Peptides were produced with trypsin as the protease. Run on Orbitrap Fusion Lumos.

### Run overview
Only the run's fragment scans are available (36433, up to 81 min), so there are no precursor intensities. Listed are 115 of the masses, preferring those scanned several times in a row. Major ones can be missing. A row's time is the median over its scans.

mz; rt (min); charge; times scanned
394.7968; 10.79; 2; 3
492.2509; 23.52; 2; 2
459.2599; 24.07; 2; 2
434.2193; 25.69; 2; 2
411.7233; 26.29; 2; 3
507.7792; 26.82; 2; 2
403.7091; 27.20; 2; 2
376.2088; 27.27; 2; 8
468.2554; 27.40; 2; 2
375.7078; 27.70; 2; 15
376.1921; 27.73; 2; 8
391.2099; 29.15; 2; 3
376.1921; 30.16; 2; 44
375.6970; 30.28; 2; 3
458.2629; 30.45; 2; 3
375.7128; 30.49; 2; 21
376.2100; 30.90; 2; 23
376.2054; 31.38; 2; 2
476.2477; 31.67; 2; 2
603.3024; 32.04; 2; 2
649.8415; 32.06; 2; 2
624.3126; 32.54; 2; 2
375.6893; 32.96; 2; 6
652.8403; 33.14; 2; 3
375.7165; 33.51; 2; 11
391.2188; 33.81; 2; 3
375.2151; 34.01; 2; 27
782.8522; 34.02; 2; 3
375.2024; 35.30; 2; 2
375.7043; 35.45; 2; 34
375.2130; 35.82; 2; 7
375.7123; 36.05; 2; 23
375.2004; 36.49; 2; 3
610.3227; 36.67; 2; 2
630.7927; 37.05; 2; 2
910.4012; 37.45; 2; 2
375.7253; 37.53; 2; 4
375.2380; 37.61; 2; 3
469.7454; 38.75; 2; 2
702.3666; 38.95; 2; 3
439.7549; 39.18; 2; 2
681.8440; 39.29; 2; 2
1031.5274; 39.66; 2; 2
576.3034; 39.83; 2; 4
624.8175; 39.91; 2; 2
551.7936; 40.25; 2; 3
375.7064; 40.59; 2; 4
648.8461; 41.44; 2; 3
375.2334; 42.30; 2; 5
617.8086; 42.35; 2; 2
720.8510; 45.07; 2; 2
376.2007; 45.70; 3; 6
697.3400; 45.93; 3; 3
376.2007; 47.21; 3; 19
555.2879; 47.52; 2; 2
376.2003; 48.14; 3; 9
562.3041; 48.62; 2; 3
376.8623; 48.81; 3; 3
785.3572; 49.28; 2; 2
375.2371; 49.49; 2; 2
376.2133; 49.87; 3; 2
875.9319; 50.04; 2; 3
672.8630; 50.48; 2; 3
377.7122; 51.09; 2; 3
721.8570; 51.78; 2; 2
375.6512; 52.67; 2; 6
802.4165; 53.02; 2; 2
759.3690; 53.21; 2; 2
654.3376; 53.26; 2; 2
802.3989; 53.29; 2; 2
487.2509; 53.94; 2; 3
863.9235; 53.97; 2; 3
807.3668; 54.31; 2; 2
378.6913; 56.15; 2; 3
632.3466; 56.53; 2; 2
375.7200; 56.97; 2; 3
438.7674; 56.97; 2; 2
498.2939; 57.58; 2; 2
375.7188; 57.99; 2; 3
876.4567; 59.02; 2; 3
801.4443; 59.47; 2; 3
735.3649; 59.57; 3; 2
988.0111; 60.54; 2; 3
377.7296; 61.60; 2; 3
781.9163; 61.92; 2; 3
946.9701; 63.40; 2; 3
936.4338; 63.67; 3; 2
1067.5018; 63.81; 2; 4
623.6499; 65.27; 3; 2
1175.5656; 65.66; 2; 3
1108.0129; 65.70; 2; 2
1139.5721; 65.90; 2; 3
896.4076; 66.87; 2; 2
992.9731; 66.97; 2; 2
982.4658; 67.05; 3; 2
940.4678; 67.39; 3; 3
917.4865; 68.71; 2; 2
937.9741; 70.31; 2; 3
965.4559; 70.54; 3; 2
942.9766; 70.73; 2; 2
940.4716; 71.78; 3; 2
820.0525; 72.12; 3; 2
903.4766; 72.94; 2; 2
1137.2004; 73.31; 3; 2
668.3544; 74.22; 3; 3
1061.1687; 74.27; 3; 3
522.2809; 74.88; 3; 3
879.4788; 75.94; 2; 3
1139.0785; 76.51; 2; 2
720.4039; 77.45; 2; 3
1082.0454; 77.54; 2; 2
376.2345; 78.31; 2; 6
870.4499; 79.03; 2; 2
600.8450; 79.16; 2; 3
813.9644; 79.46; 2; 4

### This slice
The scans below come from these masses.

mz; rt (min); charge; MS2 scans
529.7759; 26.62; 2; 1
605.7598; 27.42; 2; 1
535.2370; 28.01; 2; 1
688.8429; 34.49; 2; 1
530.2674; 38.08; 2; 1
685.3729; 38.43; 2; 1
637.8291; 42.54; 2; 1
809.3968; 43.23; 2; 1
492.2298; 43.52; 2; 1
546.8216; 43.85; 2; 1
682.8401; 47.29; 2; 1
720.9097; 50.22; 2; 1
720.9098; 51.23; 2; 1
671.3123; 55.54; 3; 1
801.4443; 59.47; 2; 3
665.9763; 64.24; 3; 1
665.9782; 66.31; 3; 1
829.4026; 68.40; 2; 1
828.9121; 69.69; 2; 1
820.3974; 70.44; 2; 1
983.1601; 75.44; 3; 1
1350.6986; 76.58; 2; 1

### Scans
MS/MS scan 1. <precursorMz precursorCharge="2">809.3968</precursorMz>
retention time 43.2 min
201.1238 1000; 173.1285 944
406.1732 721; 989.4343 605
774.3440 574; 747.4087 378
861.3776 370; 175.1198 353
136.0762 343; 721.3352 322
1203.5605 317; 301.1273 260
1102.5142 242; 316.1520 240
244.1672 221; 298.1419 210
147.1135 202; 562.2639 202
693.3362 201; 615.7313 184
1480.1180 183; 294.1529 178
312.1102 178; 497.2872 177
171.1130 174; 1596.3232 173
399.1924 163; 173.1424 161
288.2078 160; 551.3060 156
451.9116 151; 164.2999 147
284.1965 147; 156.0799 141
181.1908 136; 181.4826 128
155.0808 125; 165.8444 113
Fragment assignments:
  406.1732 y3
  562.2639 y5
  774.3440 y7
  861.3776 y8
  989.4343 y10
  1102.5142 y11
  1203.5605 y12
  201.1238 b2
  173.1285 a2
  171.1130 internal LG
  298.1419 internal VDT-H2O
  316.1520 internal VDT
  136.0762 imm. Y
Plausible peptides:
* TVVDTLGASPDGVHYS (high)

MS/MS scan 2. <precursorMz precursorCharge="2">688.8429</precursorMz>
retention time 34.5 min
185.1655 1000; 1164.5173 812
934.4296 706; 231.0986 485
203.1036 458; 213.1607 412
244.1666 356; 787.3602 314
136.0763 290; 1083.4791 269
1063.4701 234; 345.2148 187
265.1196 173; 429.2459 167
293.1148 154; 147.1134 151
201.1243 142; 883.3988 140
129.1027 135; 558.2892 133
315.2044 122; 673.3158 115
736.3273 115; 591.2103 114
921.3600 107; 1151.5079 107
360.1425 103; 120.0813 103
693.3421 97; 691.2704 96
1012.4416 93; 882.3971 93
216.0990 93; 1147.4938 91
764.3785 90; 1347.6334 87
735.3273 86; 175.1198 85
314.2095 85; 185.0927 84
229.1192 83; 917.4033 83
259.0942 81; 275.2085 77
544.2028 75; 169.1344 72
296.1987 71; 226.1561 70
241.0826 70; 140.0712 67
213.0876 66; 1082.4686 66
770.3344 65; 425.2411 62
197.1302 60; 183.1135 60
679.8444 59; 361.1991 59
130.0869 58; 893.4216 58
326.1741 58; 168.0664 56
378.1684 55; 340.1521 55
Fragment assignments:
  147.1134 y1
  244.1666 y2
  315.2044 y3
  429.2459 y4
  558.2892 y5
  673.3158 y6
  787.3602 y7
  934.4296 y8
  1063.4701 y9
  1164.5173 y10
  213.1607 b2
  314.2095 b3
  129.1027 y1-H2O
  130.0869 y1-NH3
  226.1561 y2-H2O
  770.3344 y7-NH3
  917.4033 y8-NH3
  1147.4938 y10-NH3
  296.1987 b3-H2O
  425.2411 b4-H2O
  185.1655 a2
  183.1135 internal VT-H2O
  201.1243 internal VT
  203.1036 internal TE-CO
  213.0876 internal TE-H2O
  231.0986 internal TE
  378.1684 internal TEF
  120.0813 imm. F
Plausible peptides:
* LVTEFNDENAPK (high)

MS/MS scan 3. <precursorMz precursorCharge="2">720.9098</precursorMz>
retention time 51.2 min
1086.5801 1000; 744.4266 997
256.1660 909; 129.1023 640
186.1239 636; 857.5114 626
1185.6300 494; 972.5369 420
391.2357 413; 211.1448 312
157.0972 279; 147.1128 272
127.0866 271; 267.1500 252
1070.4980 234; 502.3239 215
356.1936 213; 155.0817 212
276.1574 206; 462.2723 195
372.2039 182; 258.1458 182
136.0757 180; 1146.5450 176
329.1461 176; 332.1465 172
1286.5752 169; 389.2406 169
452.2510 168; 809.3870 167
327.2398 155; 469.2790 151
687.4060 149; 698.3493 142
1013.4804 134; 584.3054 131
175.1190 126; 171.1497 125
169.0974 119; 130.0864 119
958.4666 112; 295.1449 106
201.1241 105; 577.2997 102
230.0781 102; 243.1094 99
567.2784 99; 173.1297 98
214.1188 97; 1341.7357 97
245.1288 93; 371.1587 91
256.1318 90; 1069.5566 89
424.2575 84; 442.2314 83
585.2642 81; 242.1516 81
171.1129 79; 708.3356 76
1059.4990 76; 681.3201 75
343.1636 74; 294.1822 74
Fragment assignments: no assignments
Plausible peptides: unknown

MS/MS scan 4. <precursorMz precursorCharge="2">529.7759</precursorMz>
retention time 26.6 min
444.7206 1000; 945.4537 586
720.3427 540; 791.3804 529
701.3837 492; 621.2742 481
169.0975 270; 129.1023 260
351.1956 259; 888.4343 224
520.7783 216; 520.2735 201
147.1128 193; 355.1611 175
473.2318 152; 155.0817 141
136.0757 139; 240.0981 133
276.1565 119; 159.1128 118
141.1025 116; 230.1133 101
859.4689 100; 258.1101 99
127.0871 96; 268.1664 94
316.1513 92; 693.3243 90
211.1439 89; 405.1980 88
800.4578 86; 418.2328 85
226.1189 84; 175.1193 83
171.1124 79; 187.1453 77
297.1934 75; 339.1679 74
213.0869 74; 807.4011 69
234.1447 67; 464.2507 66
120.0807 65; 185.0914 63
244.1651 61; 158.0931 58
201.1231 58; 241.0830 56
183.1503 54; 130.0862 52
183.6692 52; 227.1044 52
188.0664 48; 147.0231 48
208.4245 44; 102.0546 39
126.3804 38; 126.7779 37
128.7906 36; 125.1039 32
Fragment assignments:
  147.1128 y1
  276.1565 y2
  405.1980 y3
  621.2742 y5
  720.3427 y6
  791.3804 y7
  888.4343 y8
  444.7206 y8(2+)
  945.4537 y9
  473.2318 y9(2+)
  171.1124 b2
  268.1664 b3
  129.1023 y1-H2O
  130.0862 y1-NH3
  127.0871 internal GP-CO
  141.1025 internal PA-CO
  155.0817 internal GP
  169.0975 internal PA
  201.1231 internal VT
  226.1189 internal GPA
  316.1513 internal VTD
  102.0546 imm. E
Plausible peptides:
* IGPAVTDEEK (high)

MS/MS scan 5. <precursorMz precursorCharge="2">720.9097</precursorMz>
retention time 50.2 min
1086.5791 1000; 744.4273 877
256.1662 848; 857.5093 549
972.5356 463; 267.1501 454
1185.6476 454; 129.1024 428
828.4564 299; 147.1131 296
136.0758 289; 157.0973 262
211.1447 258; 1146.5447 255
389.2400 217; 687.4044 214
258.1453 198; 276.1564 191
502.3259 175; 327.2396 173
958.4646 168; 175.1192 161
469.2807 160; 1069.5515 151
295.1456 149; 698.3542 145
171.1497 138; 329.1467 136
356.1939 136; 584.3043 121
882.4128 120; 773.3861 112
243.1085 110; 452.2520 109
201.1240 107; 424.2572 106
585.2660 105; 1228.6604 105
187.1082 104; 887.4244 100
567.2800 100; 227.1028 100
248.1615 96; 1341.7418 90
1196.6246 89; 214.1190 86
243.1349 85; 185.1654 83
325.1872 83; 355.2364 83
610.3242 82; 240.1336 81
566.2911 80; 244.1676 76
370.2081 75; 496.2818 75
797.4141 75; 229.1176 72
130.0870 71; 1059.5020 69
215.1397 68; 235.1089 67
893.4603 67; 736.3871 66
Fragment assignments: no assignments
Plausible peptides: unknown

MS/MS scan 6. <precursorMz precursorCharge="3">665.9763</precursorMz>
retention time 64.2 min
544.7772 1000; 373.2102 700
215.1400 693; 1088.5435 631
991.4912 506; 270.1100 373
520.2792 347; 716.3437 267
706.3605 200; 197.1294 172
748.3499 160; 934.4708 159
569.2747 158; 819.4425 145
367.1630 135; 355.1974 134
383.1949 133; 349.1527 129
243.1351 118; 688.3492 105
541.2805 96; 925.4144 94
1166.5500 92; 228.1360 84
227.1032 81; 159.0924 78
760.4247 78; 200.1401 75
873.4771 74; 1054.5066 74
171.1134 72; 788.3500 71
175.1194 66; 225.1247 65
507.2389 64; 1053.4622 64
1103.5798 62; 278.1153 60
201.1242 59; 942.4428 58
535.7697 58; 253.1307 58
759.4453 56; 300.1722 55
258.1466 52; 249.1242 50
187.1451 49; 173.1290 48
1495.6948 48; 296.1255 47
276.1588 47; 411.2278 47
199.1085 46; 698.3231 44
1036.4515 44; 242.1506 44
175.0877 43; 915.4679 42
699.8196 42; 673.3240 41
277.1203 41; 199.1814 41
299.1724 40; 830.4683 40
Fragment assignments:
  411.2278 y3
  673.3240 y5
  788.3500 y6
  925.4144 y7
  1053.4622 y8
  1166.5500 y9
  699.8196 y11(2+)
  1495.6948 y12
  748.3499 y12(2+)
  171.1134 b2
  299.1724 b3
  1036.4515 y8-NH3
Plausible peptides:
* LGQSDPTMLQHDFDTYK (fairly high)

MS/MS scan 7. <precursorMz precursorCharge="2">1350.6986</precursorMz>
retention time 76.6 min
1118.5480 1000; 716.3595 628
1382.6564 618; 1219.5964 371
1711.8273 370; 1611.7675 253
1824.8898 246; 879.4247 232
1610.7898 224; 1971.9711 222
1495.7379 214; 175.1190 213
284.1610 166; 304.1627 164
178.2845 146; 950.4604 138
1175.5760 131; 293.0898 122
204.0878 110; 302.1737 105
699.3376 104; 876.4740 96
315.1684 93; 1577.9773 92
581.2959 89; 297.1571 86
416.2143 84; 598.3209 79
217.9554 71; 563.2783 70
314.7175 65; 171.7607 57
Fragment assignments:
  175.1190 y1
  716.3595 y6
  879.4247 y7
  950.4604 y8
  1118.5480 y10
  1219.5964 y11
  1382.6564 y12
  1495.7379 y13
  1610.7898 y14
  1711.8273 y15
  1824.8898 y16
  1971.9711 y17
  302.1737 b3
  876.4740 b8
  699.3376 y6-NH3
  284.1610 b3-H2O
  598.3209 b6-H2O
  297.1571 internal LNS-H2O
  315.1684 internal LNS
Plausible peptides:
* STLLNSLFLTDIYTPAAYPSAE(me)E(me)R (fairly high)

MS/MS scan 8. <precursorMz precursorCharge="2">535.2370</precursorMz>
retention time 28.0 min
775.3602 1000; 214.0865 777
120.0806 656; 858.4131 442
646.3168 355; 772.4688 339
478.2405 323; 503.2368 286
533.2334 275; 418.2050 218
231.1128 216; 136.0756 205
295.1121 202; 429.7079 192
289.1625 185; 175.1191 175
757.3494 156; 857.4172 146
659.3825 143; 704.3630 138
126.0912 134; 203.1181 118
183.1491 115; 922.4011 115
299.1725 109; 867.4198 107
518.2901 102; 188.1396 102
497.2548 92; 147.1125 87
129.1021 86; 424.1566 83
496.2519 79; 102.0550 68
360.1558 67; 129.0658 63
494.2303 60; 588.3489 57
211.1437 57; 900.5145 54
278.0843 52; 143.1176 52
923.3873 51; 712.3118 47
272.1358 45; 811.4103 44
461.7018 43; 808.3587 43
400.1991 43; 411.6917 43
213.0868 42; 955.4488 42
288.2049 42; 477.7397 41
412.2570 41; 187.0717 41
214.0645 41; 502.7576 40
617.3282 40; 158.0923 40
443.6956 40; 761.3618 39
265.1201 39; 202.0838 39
Fragment assignments:
  175.1191 y1
  289.1625 y2
  418.2050 y3
  533.2334 y4
  646.3168 y5
  775.3602 y6
  922.4011 y7
  461.7018 y7(2+)
  295.1121 b2
  424.1566 b3
  158.0923 y1-NH3
  272.1358 y2-NH3
  400.1991 y3-H2O
  757.3494 y6-H2O
  231.1128 b2-CH4SO
  360.1558 b3-CH4SO
  503.2368 precursor-CH4SO(2+)
  102.0550 imm. E
  120.0806 imm. F
Plausible peptides:
* FM(ox)ELDENR (high)

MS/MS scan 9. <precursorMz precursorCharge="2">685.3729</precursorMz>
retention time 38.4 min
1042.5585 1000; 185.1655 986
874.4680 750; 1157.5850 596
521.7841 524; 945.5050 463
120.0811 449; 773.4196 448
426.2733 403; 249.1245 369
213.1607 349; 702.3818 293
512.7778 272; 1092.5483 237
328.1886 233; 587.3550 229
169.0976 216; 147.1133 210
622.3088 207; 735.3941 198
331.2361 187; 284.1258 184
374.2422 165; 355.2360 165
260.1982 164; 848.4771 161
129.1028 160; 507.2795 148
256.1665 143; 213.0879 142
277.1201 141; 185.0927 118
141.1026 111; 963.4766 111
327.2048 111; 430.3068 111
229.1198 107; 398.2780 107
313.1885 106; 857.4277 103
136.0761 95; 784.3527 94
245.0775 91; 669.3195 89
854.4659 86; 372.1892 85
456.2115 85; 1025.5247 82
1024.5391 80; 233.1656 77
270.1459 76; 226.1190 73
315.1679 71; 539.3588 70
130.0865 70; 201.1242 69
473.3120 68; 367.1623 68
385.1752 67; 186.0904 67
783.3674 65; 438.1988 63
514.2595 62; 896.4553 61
Fragment assignments:
  147.1133 y1
  260.1982 y2
  374.2422 y3
  473.3120 y4
  587.3550 y5
  702.3818 y6
  773.4196 y7
  874.4680 y8
  945.5050 y9
  1042.5585 y10
  521.7841 y10(2+)
  1157.5850 y11
  213.1607 b2
  328.1886 b3
  129.1028 y1-H2O
  130.0865 y1-NH3
  1024.5391 y10-H2O
  1025.5247 y10-NH3
  512.7778 y10-H2O(2+)
  1092.5483 b11-H2O
  185.1655 a2
  141.1026 internal PA-CO
  169.0976 internal PA
  185.0927 internal DP-CO
  201.1242 internal ID-CO
  213.0879 internal DP
  229.1198 internal ID
  270.1459 internal PAT
  284.1258 internal DPA
  327.2048 internal VNL
  385.1752 internal DPAT
  456.2115 internal PATAD
Plausible peptides:
* VIDPATADNVNLK (high)

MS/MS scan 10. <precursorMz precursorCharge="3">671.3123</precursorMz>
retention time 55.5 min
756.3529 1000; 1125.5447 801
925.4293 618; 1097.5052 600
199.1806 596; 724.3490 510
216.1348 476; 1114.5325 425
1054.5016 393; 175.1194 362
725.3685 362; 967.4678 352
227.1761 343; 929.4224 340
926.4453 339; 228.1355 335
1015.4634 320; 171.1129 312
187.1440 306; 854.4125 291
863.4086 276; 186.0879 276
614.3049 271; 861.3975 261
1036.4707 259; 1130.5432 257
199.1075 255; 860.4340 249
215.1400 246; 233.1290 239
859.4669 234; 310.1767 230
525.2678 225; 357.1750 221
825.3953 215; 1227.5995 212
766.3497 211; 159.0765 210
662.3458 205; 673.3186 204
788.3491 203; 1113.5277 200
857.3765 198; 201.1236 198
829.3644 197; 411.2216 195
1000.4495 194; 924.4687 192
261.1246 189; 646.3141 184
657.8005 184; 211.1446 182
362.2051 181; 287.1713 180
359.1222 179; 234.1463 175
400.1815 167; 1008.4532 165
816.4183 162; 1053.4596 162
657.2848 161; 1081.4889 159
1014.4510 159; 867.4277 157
Against scan 6, this peptide measures about 16.01 Da heavier. The peaks in common include scan 6's b2, y3, y5, y6 and y8. Shifted by that mass, divided by the ion's charge: scan 6's y12(2+) to 756.3529.
Fragment assignments:
  310.1767 y2
  411.2216 y3
  673.3186 y5
  788.3491 y6
  1053.4596 y8
  657.2848 y10(2+)
  756.3529 y12(2+)
  857.3765 y14(2+)
  171.1129 b2
  724.3490 y12-CH4SO(2+)
Plausible peptides:
* LGQSDPTM(ox)LQHDFDTYK (fairly high)

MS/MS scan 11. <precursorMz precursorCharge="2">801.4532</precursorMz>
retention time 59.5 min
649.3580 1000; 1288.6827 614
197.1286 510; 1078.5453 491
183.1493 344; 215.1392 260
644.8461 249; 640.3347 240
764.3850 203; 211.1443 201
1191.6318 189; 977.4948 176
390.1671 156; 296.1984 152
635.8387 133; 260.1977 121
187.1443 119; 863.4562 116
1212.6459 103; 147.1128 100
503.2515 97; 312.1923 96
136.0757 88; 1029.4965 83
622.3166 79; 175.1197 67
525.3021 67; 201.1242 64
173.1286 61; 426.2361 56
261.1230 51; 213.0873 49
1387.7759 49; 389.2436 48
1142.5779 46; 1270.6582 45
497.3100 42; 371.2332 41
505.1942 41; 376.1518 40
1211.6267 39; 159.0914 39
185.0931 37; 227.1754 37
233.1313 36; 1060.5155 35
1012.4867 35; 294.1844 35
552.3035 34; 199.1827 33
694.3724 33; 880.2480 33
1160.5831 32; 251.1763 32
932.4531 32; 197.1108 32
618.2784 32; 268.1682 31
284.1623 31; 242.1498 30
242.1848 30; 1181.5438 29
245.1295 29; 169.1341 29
Fragment assignments:
  147.1128 y1
  260.1977 y2
  389.2436 y3
  552.3035 y4
  649.3580 y5
  764.3850 y6
  863.4562 y7
  977.4948 y8
  1078.5453 y9
  1191.6318 y10
  1288.6827 y11
  644.8461 y11(2+)
  694.3724 y12(2+)
  215.1392 b2
  242.1848 y2-H2O
  371.2332 y3-H2O
  1270.6582 y11-H2O
  635.8387 y11-H2O(2+)
  197.1286 b2-H2O
  296.1984 b3-H2O
  187.1443 a2
  173.1286 internal TV-CO
  183.1493 internal PL-CO
  185.0931 internal DP-CO
  201.1242 internal TV
  211.1443 internal PL
  213.0873 internal DP
  233.1313 internal PY-CO
  261.1230 internal PY
  294.1844 internal PLT-H2O
  312.1923 internal PLT
  376.1518 internal DPY
  390.1671 internal PYE
  426.2361 internal PLTN
  503.2515 internal PYEL
  505.1942 internal DPYE
  525.3021 internal PLTNV
  640.3347 internal PLTNVD
  136.0757 imm. Y
Plausible peptides:
* ITVPLTNVDPYELK (fairly high)

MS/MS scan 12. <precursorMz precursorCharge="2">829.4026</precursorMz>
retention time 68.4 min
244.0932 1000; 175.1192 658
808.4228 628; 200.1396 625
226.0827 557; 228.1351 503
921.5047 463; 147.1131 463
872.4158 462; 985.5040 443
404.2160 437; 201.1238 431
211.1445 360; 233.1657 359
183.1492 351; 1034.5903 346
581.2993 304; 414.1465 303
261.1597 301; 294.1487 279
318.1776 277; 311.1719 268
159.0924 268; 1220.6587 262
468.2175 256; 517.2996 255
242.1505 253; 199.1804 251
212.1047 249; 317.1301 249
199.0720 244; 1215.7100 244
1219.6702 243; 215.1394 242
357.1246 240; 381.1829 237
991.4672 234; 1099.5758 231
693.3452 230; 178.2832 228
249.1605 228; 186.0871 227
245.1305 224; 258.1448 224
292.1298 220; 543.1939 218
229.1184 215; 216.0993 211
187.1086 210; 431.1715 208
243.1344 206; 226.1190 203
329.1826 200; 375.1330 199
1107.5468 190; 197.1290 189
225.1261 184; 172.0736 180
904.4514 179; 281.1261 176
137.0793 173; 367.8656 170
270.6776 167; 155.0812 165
Fragment assignments:
  147.1131 y1
  294.1487 y2
  381.1829 y3
  468.2175 y4
  581.2993 y5
  872.4158 y7
  985.5040 y8
  244.0932 b2
  375.1330 b3
  404.2160 y4-CH4SO
  517.2996 y5-CH4SO
  808.4228 y7-CH4SO
  921.5047 y8-CH4SO
  1034.5903 y9-CH4SO
  1219.6702 y11-CH4SO
  226.0827 b2-H2O
  357.1246 b3-H2O
  414.1465 b4-H2O
  543.1939 b5-NH3
  216.0993 a2
  311.1719 internal QLS-H2O
  317.1301 internal MGQ
  329.1826 internal QLS
  431.1715 internal NMGQ
Plausible peptides:
* ENMGQILYQLSSM(ox)K (high)

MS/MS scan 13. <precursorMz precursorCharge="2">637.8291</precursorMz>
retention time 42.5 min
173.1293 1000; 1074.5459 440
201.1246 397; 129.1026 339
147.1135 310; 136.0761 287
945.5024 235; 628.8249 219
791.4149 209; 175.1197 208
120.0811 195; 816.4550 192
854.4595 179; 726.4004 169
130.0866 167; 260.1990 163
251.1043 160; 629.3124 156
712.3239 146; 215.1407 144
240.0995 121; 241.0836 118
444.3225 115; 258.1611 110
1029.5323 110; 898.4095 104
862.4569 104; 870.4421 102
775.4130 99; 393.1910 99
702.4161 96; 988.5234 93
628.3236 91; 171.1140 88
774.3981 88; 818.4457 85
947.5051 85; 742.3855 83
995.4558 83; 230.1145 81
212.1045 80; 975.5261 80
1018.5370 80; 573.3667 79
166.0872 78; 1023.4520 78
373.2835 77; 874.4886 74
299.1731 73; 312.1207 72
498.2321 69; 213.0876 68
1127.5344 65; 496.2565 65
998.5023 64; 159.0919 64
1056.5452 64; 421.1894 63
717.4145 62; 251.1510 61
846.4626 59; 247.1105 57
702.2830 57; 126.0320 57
Fragment assignments:
  147.1135 y1
  260.1990 y2
  373.2835 y3
  444.3225 y4
  573.3667 y5
  702.4161 y6
  816.4550 y7
  945.5024 y8
  1074.5459 y9
  201.1246 b2
  129.1026 y1-H2O
  130.0866 y1-NH3
  1056.5452 y9-H2O
  173.1293 a2
  628.8249 precursor-H2O(2+)
  629.3124 precursor-NH3(2+)
Plausible peptides:
* SLEENEEAILK (high)

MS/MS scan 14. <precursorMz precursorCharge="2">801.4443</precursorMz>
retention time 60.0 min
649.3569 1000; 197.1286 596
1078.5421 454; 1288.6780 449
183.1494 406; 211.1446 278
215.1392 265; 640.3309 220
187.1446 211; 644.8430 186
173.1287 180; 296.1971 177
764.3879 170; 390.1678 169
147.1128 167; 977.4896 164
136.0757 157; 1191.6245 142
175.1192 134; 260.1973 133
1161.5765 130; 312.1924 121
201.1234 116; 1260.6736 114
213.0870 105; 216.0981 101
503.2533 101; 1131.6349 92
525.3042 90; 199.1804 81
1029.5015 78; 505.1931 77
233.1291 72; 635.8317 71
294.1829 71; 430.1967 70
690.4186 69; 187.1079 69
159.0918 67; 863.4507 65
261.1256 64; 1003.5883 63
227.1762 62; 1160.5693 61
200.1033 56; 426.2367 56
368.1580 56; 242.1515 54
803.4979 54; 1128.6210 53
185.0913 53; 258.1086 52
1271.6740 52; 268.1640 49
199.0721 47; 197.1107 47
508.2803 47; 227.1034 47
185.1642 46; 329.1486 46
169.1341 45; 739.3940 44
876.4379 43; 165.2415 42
Same precursor as scan 11. Recurring here: scan 11's y5, y6, y7, y8, y9, y10, y11 and y11(2+).
Fragment assignments:
  147.1128 y1
  260.1973 y2
  649.3569 y5
  764.3879 y6
  863.4507 y7
  977.4896 y8
  1078.5421 y9
  1191.6245 y10
  1288.6780 y11
  644.8430 y11(2+)
  215.1392 b2
  635.8317 y11-H2O(2+)
  197.1286 b2-H2O
  296.1971 b3-H2O
  187.1446 a2
  173.1287 internal TV-CO
  183.1494 internal PL-CO
  185.0913 internal DP-CO
  201.1234 internal TV
  211.1446 internal PL
  213.0870 internal DP
  216.0981 internal TN
  233.1291 internal PY-CO
  261.1256 internal PY
  294.1829 internal PLT-H2O
  312.1924 internal PLT
  390.1678 internal PYE
  426.2367 internal PLTN
  430.1967 internal TNVD
  503.2533 internal PYEL
  505.1931 internal DPYE
  525.3042 internal PLTNV
  640.3309 internal PLTNVD
  136.0757 imm. Y
Plausible peptides:
* ITVPLTNVDPYELK (high)

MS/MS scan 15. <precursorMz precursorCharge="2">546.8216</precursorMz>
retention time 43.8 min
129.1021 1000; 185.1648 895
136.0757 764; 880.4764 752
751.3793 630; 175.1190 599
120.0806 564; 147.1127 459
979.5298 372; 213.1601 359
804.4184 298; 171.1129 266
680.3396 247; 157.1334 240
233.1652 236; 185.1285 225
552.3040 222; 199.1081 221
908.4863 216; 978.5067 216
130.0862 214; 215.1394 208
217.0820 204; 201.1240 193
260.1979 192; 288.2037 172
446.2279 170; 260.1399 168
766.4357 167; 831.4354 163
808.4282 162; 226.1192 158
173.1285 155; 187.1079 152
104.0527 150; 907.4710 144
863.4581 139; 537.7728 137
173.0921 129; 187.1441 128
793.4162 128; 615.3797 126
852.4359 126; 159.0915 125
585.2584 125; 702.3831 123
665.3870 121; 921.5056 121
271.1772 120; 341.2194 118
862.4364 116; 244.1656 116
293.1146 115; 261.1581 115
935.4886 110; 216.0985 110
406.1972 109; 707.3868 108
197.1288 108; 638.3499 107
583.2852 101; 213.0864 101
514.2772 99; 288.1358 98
Fragment assignments:
  147.1127 y1
  260.1979 y2
  552.3040 y4
  665.3870 y5
  766.4357 y6
  880.4764 y7
  213.1601 b2
  129.1021 y1-H2O
  130.0862 y1-NH3
  863.4581 y7-NH3
  185.1648 a2
  406.1972 internal LYE
  136.0757 imm. Y
Plausible peptides:
* IVNTLYEIK (high)

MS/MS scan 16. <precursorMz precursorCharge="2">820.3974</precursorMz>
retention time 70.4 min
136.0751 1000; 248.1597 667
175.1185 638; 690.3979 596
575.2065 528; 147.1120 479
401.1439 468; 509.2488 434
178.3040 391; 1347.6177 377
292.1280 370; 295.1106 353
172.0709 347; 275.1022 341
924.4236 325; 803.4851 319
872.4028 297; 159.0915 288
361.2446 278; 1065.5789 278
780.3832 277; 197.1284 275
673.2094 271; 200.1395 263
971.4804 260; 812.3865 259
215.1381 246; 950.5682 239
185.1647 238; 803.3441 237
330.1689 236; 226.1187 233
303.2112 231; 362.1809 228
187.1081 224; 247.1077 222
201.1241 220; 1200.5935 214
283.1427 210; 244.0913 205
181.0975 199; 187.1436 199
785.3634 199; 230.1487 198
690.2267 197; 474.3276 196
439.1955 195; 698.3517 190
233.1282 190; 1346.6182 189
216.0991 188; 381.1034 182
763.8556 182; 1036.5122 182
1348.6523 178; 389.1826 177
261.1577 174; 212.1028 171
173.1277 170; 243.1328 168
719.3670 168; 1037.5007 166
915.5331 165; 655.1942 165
Fragment assignments:
  147.1120 y1
  248.1597 y2
  361.2446 y3
  474.3276 y4
  690.3979 y6
  803.4851 y7
  1065.5789 y9
  275.1022 b2
  575.2065 b5
  690.2267 b6
  230.1487 y2-H2O
  1348.6523 y12-NH3
  673.2094 b6-NH3
  247.1077 a2
  136.0751 imm. Y
Plausible peptides:
* (pyro)-QYGNEDFLSELITK (high)

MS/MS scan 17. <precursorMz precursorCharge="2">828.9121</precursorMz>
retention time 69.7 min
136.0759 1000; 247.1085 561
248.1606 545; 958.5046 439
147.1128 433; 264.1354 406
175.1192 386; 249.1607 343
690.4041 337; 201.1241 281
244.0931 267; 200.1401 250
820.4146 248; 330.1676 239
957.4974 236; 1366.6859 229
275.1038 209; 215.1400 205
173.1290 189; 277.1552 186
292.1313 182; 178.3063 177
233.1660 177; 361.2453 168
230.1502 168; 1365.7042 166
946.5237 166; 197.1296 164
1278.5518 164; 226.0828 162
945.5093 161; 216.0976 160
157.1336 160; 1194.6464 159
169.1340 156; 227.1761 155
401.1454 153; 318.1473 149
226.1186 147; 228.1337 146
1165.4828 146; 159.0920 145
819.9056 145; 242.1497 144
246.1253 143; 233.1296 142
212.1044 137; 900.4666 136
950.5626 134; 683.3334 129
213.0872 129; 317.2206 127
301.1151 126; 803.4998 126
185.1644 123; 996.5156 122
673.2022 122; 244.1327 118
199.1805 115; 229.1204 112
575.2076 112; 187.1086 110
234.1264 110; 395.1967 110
Against scan 16, the neutral mass is about 17.03 Da heavier. Recurring here: scan 16's y1, y2, y3, y6 and y7. Shifted by that mass: that scan's b2 to 292.1313.
Fragment assignments:
  147.1128 y1
  248.1606 y2
  361.2453 y3
  690.4041 y6
  803.4998 y7
  950.5626 y8
  1194.6464 y10
  1365.7042 y12
  292.1313 b2
  230.1502 y2-H2O
  275.1038 b2-NH3
  575.2076 b5-NH3
  1165.4828 b10-H2O
  1278.5518 b11-H2O
  264.1354 a2
  819.9056 precursor-H2O(2+)
  820.4146 precursor-NH3(2+)
  301.1151 internal GNE
  330.1676 internal LSE
  136.0759 imm. Y
Plausible peptides:
* QYGNEDFLSELITK (high)

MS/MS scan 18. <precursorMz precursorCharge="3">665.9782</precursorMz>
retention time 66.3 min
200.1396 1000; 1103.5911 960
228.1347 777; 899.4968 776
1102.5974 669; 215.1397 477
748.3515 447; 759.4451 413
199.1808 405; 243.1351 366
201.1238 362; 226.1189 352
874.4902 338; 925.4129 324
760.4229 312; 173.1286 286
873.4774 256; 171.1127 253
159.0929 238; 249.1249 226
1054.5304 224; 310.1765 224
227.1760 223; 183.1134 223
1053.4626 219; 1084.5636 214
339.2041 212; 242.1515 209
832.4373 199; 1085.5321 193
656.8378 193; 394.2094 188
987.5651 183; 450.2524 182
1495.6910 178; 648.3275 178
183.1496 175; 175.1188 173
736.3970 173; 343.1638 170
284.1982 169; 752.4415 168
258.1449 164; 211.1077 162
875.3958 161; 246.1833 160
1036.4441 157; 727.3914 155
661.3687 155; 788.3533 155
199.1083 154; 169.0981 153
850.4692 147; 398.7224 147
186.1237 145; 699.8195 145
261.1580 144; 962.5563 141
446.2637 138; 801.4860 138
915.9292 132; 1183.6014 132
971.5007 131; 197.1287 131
Same precursor as scan 6, but 2 min later. The peaks in common include that scan's b2, y6, y7, y8, y11(2+), y12 and y12(2+).
Fragment assignments:
  310.1765 y2
  788.3533 y6
  925.4129 y7
  1053.4626 y8
  699.8195 y11(2+)
  1495.6910 y12
  748.3515 y12(2+)
  171.1127 b2
  1036.4441 y8-NH3
Plausible peptides:
* LGQSDPTMLQHDFDTYK (fairly high)

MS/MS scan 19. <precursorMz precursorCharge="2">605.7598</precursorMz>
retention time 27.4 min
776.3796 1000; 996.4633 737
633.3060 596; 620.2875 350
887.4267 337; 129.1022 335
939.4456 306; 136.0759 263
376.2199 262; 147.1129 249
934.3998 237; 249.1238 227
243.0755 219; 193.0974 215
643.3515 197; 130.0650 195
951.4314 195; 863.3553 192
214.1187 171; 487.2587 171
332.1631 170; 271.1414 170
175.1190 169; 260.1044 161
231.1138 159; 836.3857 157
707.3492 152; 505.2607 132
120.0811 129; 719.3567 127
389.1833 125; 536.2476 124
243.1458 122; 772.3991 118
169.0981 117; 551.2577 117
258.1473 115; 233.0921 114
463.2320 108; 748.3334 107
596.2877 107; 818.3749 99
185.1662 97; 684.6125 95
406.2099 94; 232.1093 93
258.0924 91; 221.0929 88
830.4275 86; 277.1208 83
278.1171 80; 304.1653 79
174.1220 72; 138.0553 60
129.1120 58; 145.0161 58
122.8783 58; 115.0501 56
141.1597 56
Fragment assignments:
  147.1129 y1
  376.2199 y4
  536.2476 y5
  633.3060 y6
  748.3334 y7
  863.3553 y8
  934.3998 y9
  277.1208 b2
  129.1022 y1-H2O
  249.1238 a2
  120.0811 imm. F
Plausible peptides:
* EFADDPC(cam)ASAK (high)

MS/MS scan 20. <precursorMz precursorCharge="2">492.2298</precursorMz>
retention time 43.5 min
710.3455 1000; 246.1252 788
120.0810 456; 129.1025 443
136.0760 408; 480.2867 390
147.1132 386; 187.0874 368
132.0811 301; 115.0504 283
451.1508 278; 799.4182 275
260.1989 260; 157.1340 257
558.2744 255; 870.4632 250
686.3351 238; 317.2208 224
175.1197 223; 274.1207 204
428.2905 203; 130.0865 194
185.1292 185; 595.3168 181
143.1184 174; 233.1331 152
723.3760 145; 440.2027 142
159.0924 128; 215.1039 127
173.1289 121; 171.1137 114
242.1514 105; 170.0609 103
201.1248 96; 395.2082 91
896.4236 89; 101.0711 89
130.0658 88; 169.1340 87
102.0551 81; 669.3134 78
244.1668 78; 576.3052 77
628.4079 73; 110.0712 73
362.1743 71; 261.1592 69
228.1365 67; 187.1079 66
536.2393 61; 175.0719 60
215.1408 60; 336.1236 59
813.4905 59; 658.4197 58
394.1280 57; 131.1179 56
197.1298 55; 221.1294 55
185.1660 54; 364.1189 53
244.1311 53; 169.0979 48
Fragment assignments:
  147.1132 y1
  260.1989 y2
  317.2208 y3
  480.2867 y4
  595.3168 y5
  710.3455 y6
  896.4236 y7
  274.1207 b2
  129.1025 y1-H2O
  130.0865 y1-NH3
  440.2027 y7-NH3(2+)
  246.1252 a2
  336.1236 internal DYG
  394.1280 internal DDY
  451.1508 internal DDYG
  136.0760 imm. Y
  159.0924 imm. W
Plausible peptides:
* SWDDYGLK (high)

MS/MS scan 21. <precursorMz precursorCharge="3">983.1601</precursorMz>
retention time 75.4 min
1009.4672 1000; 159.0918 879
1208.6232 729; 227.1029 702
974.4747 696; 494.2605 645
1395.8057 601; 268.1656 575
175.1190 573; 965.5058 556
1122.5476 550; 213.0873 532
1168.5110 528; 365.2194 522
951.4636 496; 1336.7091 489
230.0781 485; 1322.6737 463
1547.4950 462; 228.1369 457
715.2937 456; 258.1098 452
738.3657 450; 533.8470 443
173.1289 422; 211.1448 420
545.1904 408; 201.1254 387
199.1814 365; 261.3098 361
Fragment assignments: no assignments
Plausible peptides: unassigned

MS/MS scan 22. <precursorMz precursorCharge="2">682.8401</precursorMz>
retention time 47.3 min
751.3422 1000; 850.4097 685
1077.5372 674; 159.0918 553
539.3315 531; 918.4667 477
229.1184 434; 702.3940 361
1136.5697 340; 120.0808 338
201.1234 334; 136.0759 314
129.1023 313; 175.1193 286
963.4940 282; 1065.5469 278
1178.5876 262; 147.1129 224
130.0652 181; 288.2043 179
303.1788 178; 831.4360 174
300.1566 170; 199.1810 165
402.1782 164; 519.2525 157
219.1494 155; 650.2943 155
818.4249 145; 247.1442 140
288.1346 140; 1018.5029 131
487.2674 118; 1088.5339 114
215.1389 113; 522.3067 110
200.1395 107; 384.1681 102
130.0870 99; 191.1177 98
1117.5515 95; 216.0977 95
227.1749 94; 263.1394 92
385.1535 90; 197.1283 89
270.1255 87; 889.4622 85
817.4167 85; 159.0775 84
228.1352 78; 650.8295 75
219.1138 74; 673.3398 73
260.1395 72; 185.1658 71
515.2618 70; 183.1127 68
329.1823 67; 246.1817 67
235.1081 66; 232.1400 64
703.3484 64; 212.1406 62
Fragment assignments:
  175.1193 y1
  303.1788 y2
  519.2525 y4
  650.2943 y5
  751.3422 y6
  850.4097 y7
  963.4940 y8
  1077.5372 y9
  1178.5876 y10
  288.1346 b2
  402.1782 b3
  515.2618 b4
  270.1255 b2-H2O
  384.1681 b3-H2O
  385.1535 b3-NH3
  260.1395 a2
  487.2674 a4
  329.1823 internal TNL
  159.0918 imm. W
Plausible peptides:
* WTNLVTMSEQR (high)

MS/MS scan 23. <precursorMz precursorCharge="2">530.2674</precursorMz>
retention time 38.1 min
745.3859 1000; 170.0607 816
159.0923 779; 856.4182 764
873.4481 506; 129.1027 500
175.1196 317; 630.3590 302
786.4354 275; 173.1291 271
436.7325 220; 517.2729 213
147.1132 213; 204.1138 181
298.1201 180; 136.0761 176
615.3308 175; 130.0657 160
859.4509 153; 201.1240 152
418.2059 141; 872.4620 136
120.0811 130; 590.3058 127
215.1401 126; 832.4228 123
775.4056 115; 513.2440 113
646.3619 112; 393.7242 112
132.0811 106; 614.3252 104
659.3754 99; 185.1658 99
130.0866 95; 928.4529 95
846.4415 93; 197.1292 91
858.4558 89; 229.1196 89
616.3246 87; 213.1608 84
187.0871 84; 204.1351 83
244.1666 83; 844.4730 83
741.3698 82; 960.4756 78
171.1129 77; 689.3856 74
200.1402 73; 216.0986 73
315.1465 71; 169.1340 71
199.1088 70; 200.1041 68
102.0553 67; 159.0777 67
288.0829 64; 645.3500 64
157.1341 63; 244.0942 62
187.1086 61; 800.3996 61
Fragment assignments:
  175.1196 y1
  418.2059 y3
  517.2729 y4
  630.3590 y5
  745.3859 y6
  873.4481 y7
  315.1465 b2
  856.4182 y7-NH3
  298.1201 b2-NH3
  102.0553 imm. E
  159.0923 imm. W
Plausible peptides:
* WQDLVNER (high)

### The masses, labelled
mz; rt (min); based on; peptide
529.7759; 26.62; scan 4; IGPAVTDEEK
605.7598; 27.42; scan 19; EFADDPC(cam)ASAK
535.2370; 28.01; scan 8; FM(ox)ELDENR
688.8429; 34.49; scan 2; LVTEFNDENAPK
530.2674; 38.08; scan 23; WQDLVNER
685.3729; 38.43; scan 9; VIDPATADNVNLK
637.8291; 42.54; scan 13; SLEENEEAILK
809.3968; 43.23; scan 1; TVVDTLGASPDGVHYS
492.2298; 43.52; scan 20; SWDDYGLK
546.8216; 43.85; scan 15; IVNTLYEIK
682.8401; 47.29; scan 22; WTNLVTMSEQR
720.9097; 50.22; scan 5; unknown
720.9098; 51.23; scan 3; unknown
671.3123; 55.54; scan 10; LGQSDPTM(ox)LQHDFDTYK
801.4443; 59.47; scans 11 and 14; ITVPLTNVDPYELK
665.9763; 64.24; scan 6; LGQSDPTMLQHDFDTYK
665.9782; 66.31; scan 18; LGQSDPTMLQHDFDTYK
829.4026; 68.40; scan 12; ENMGQILYQLSSM(ox)K
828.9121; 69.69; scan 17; QYGNEDFLSELITK
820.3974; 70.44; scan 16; (pyro)-QYGNEDFLSELITK
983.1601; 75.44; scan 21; unknown
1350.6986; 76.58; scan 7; STLLNSLFLTDIYTPAAYPSAE(me)E(me)R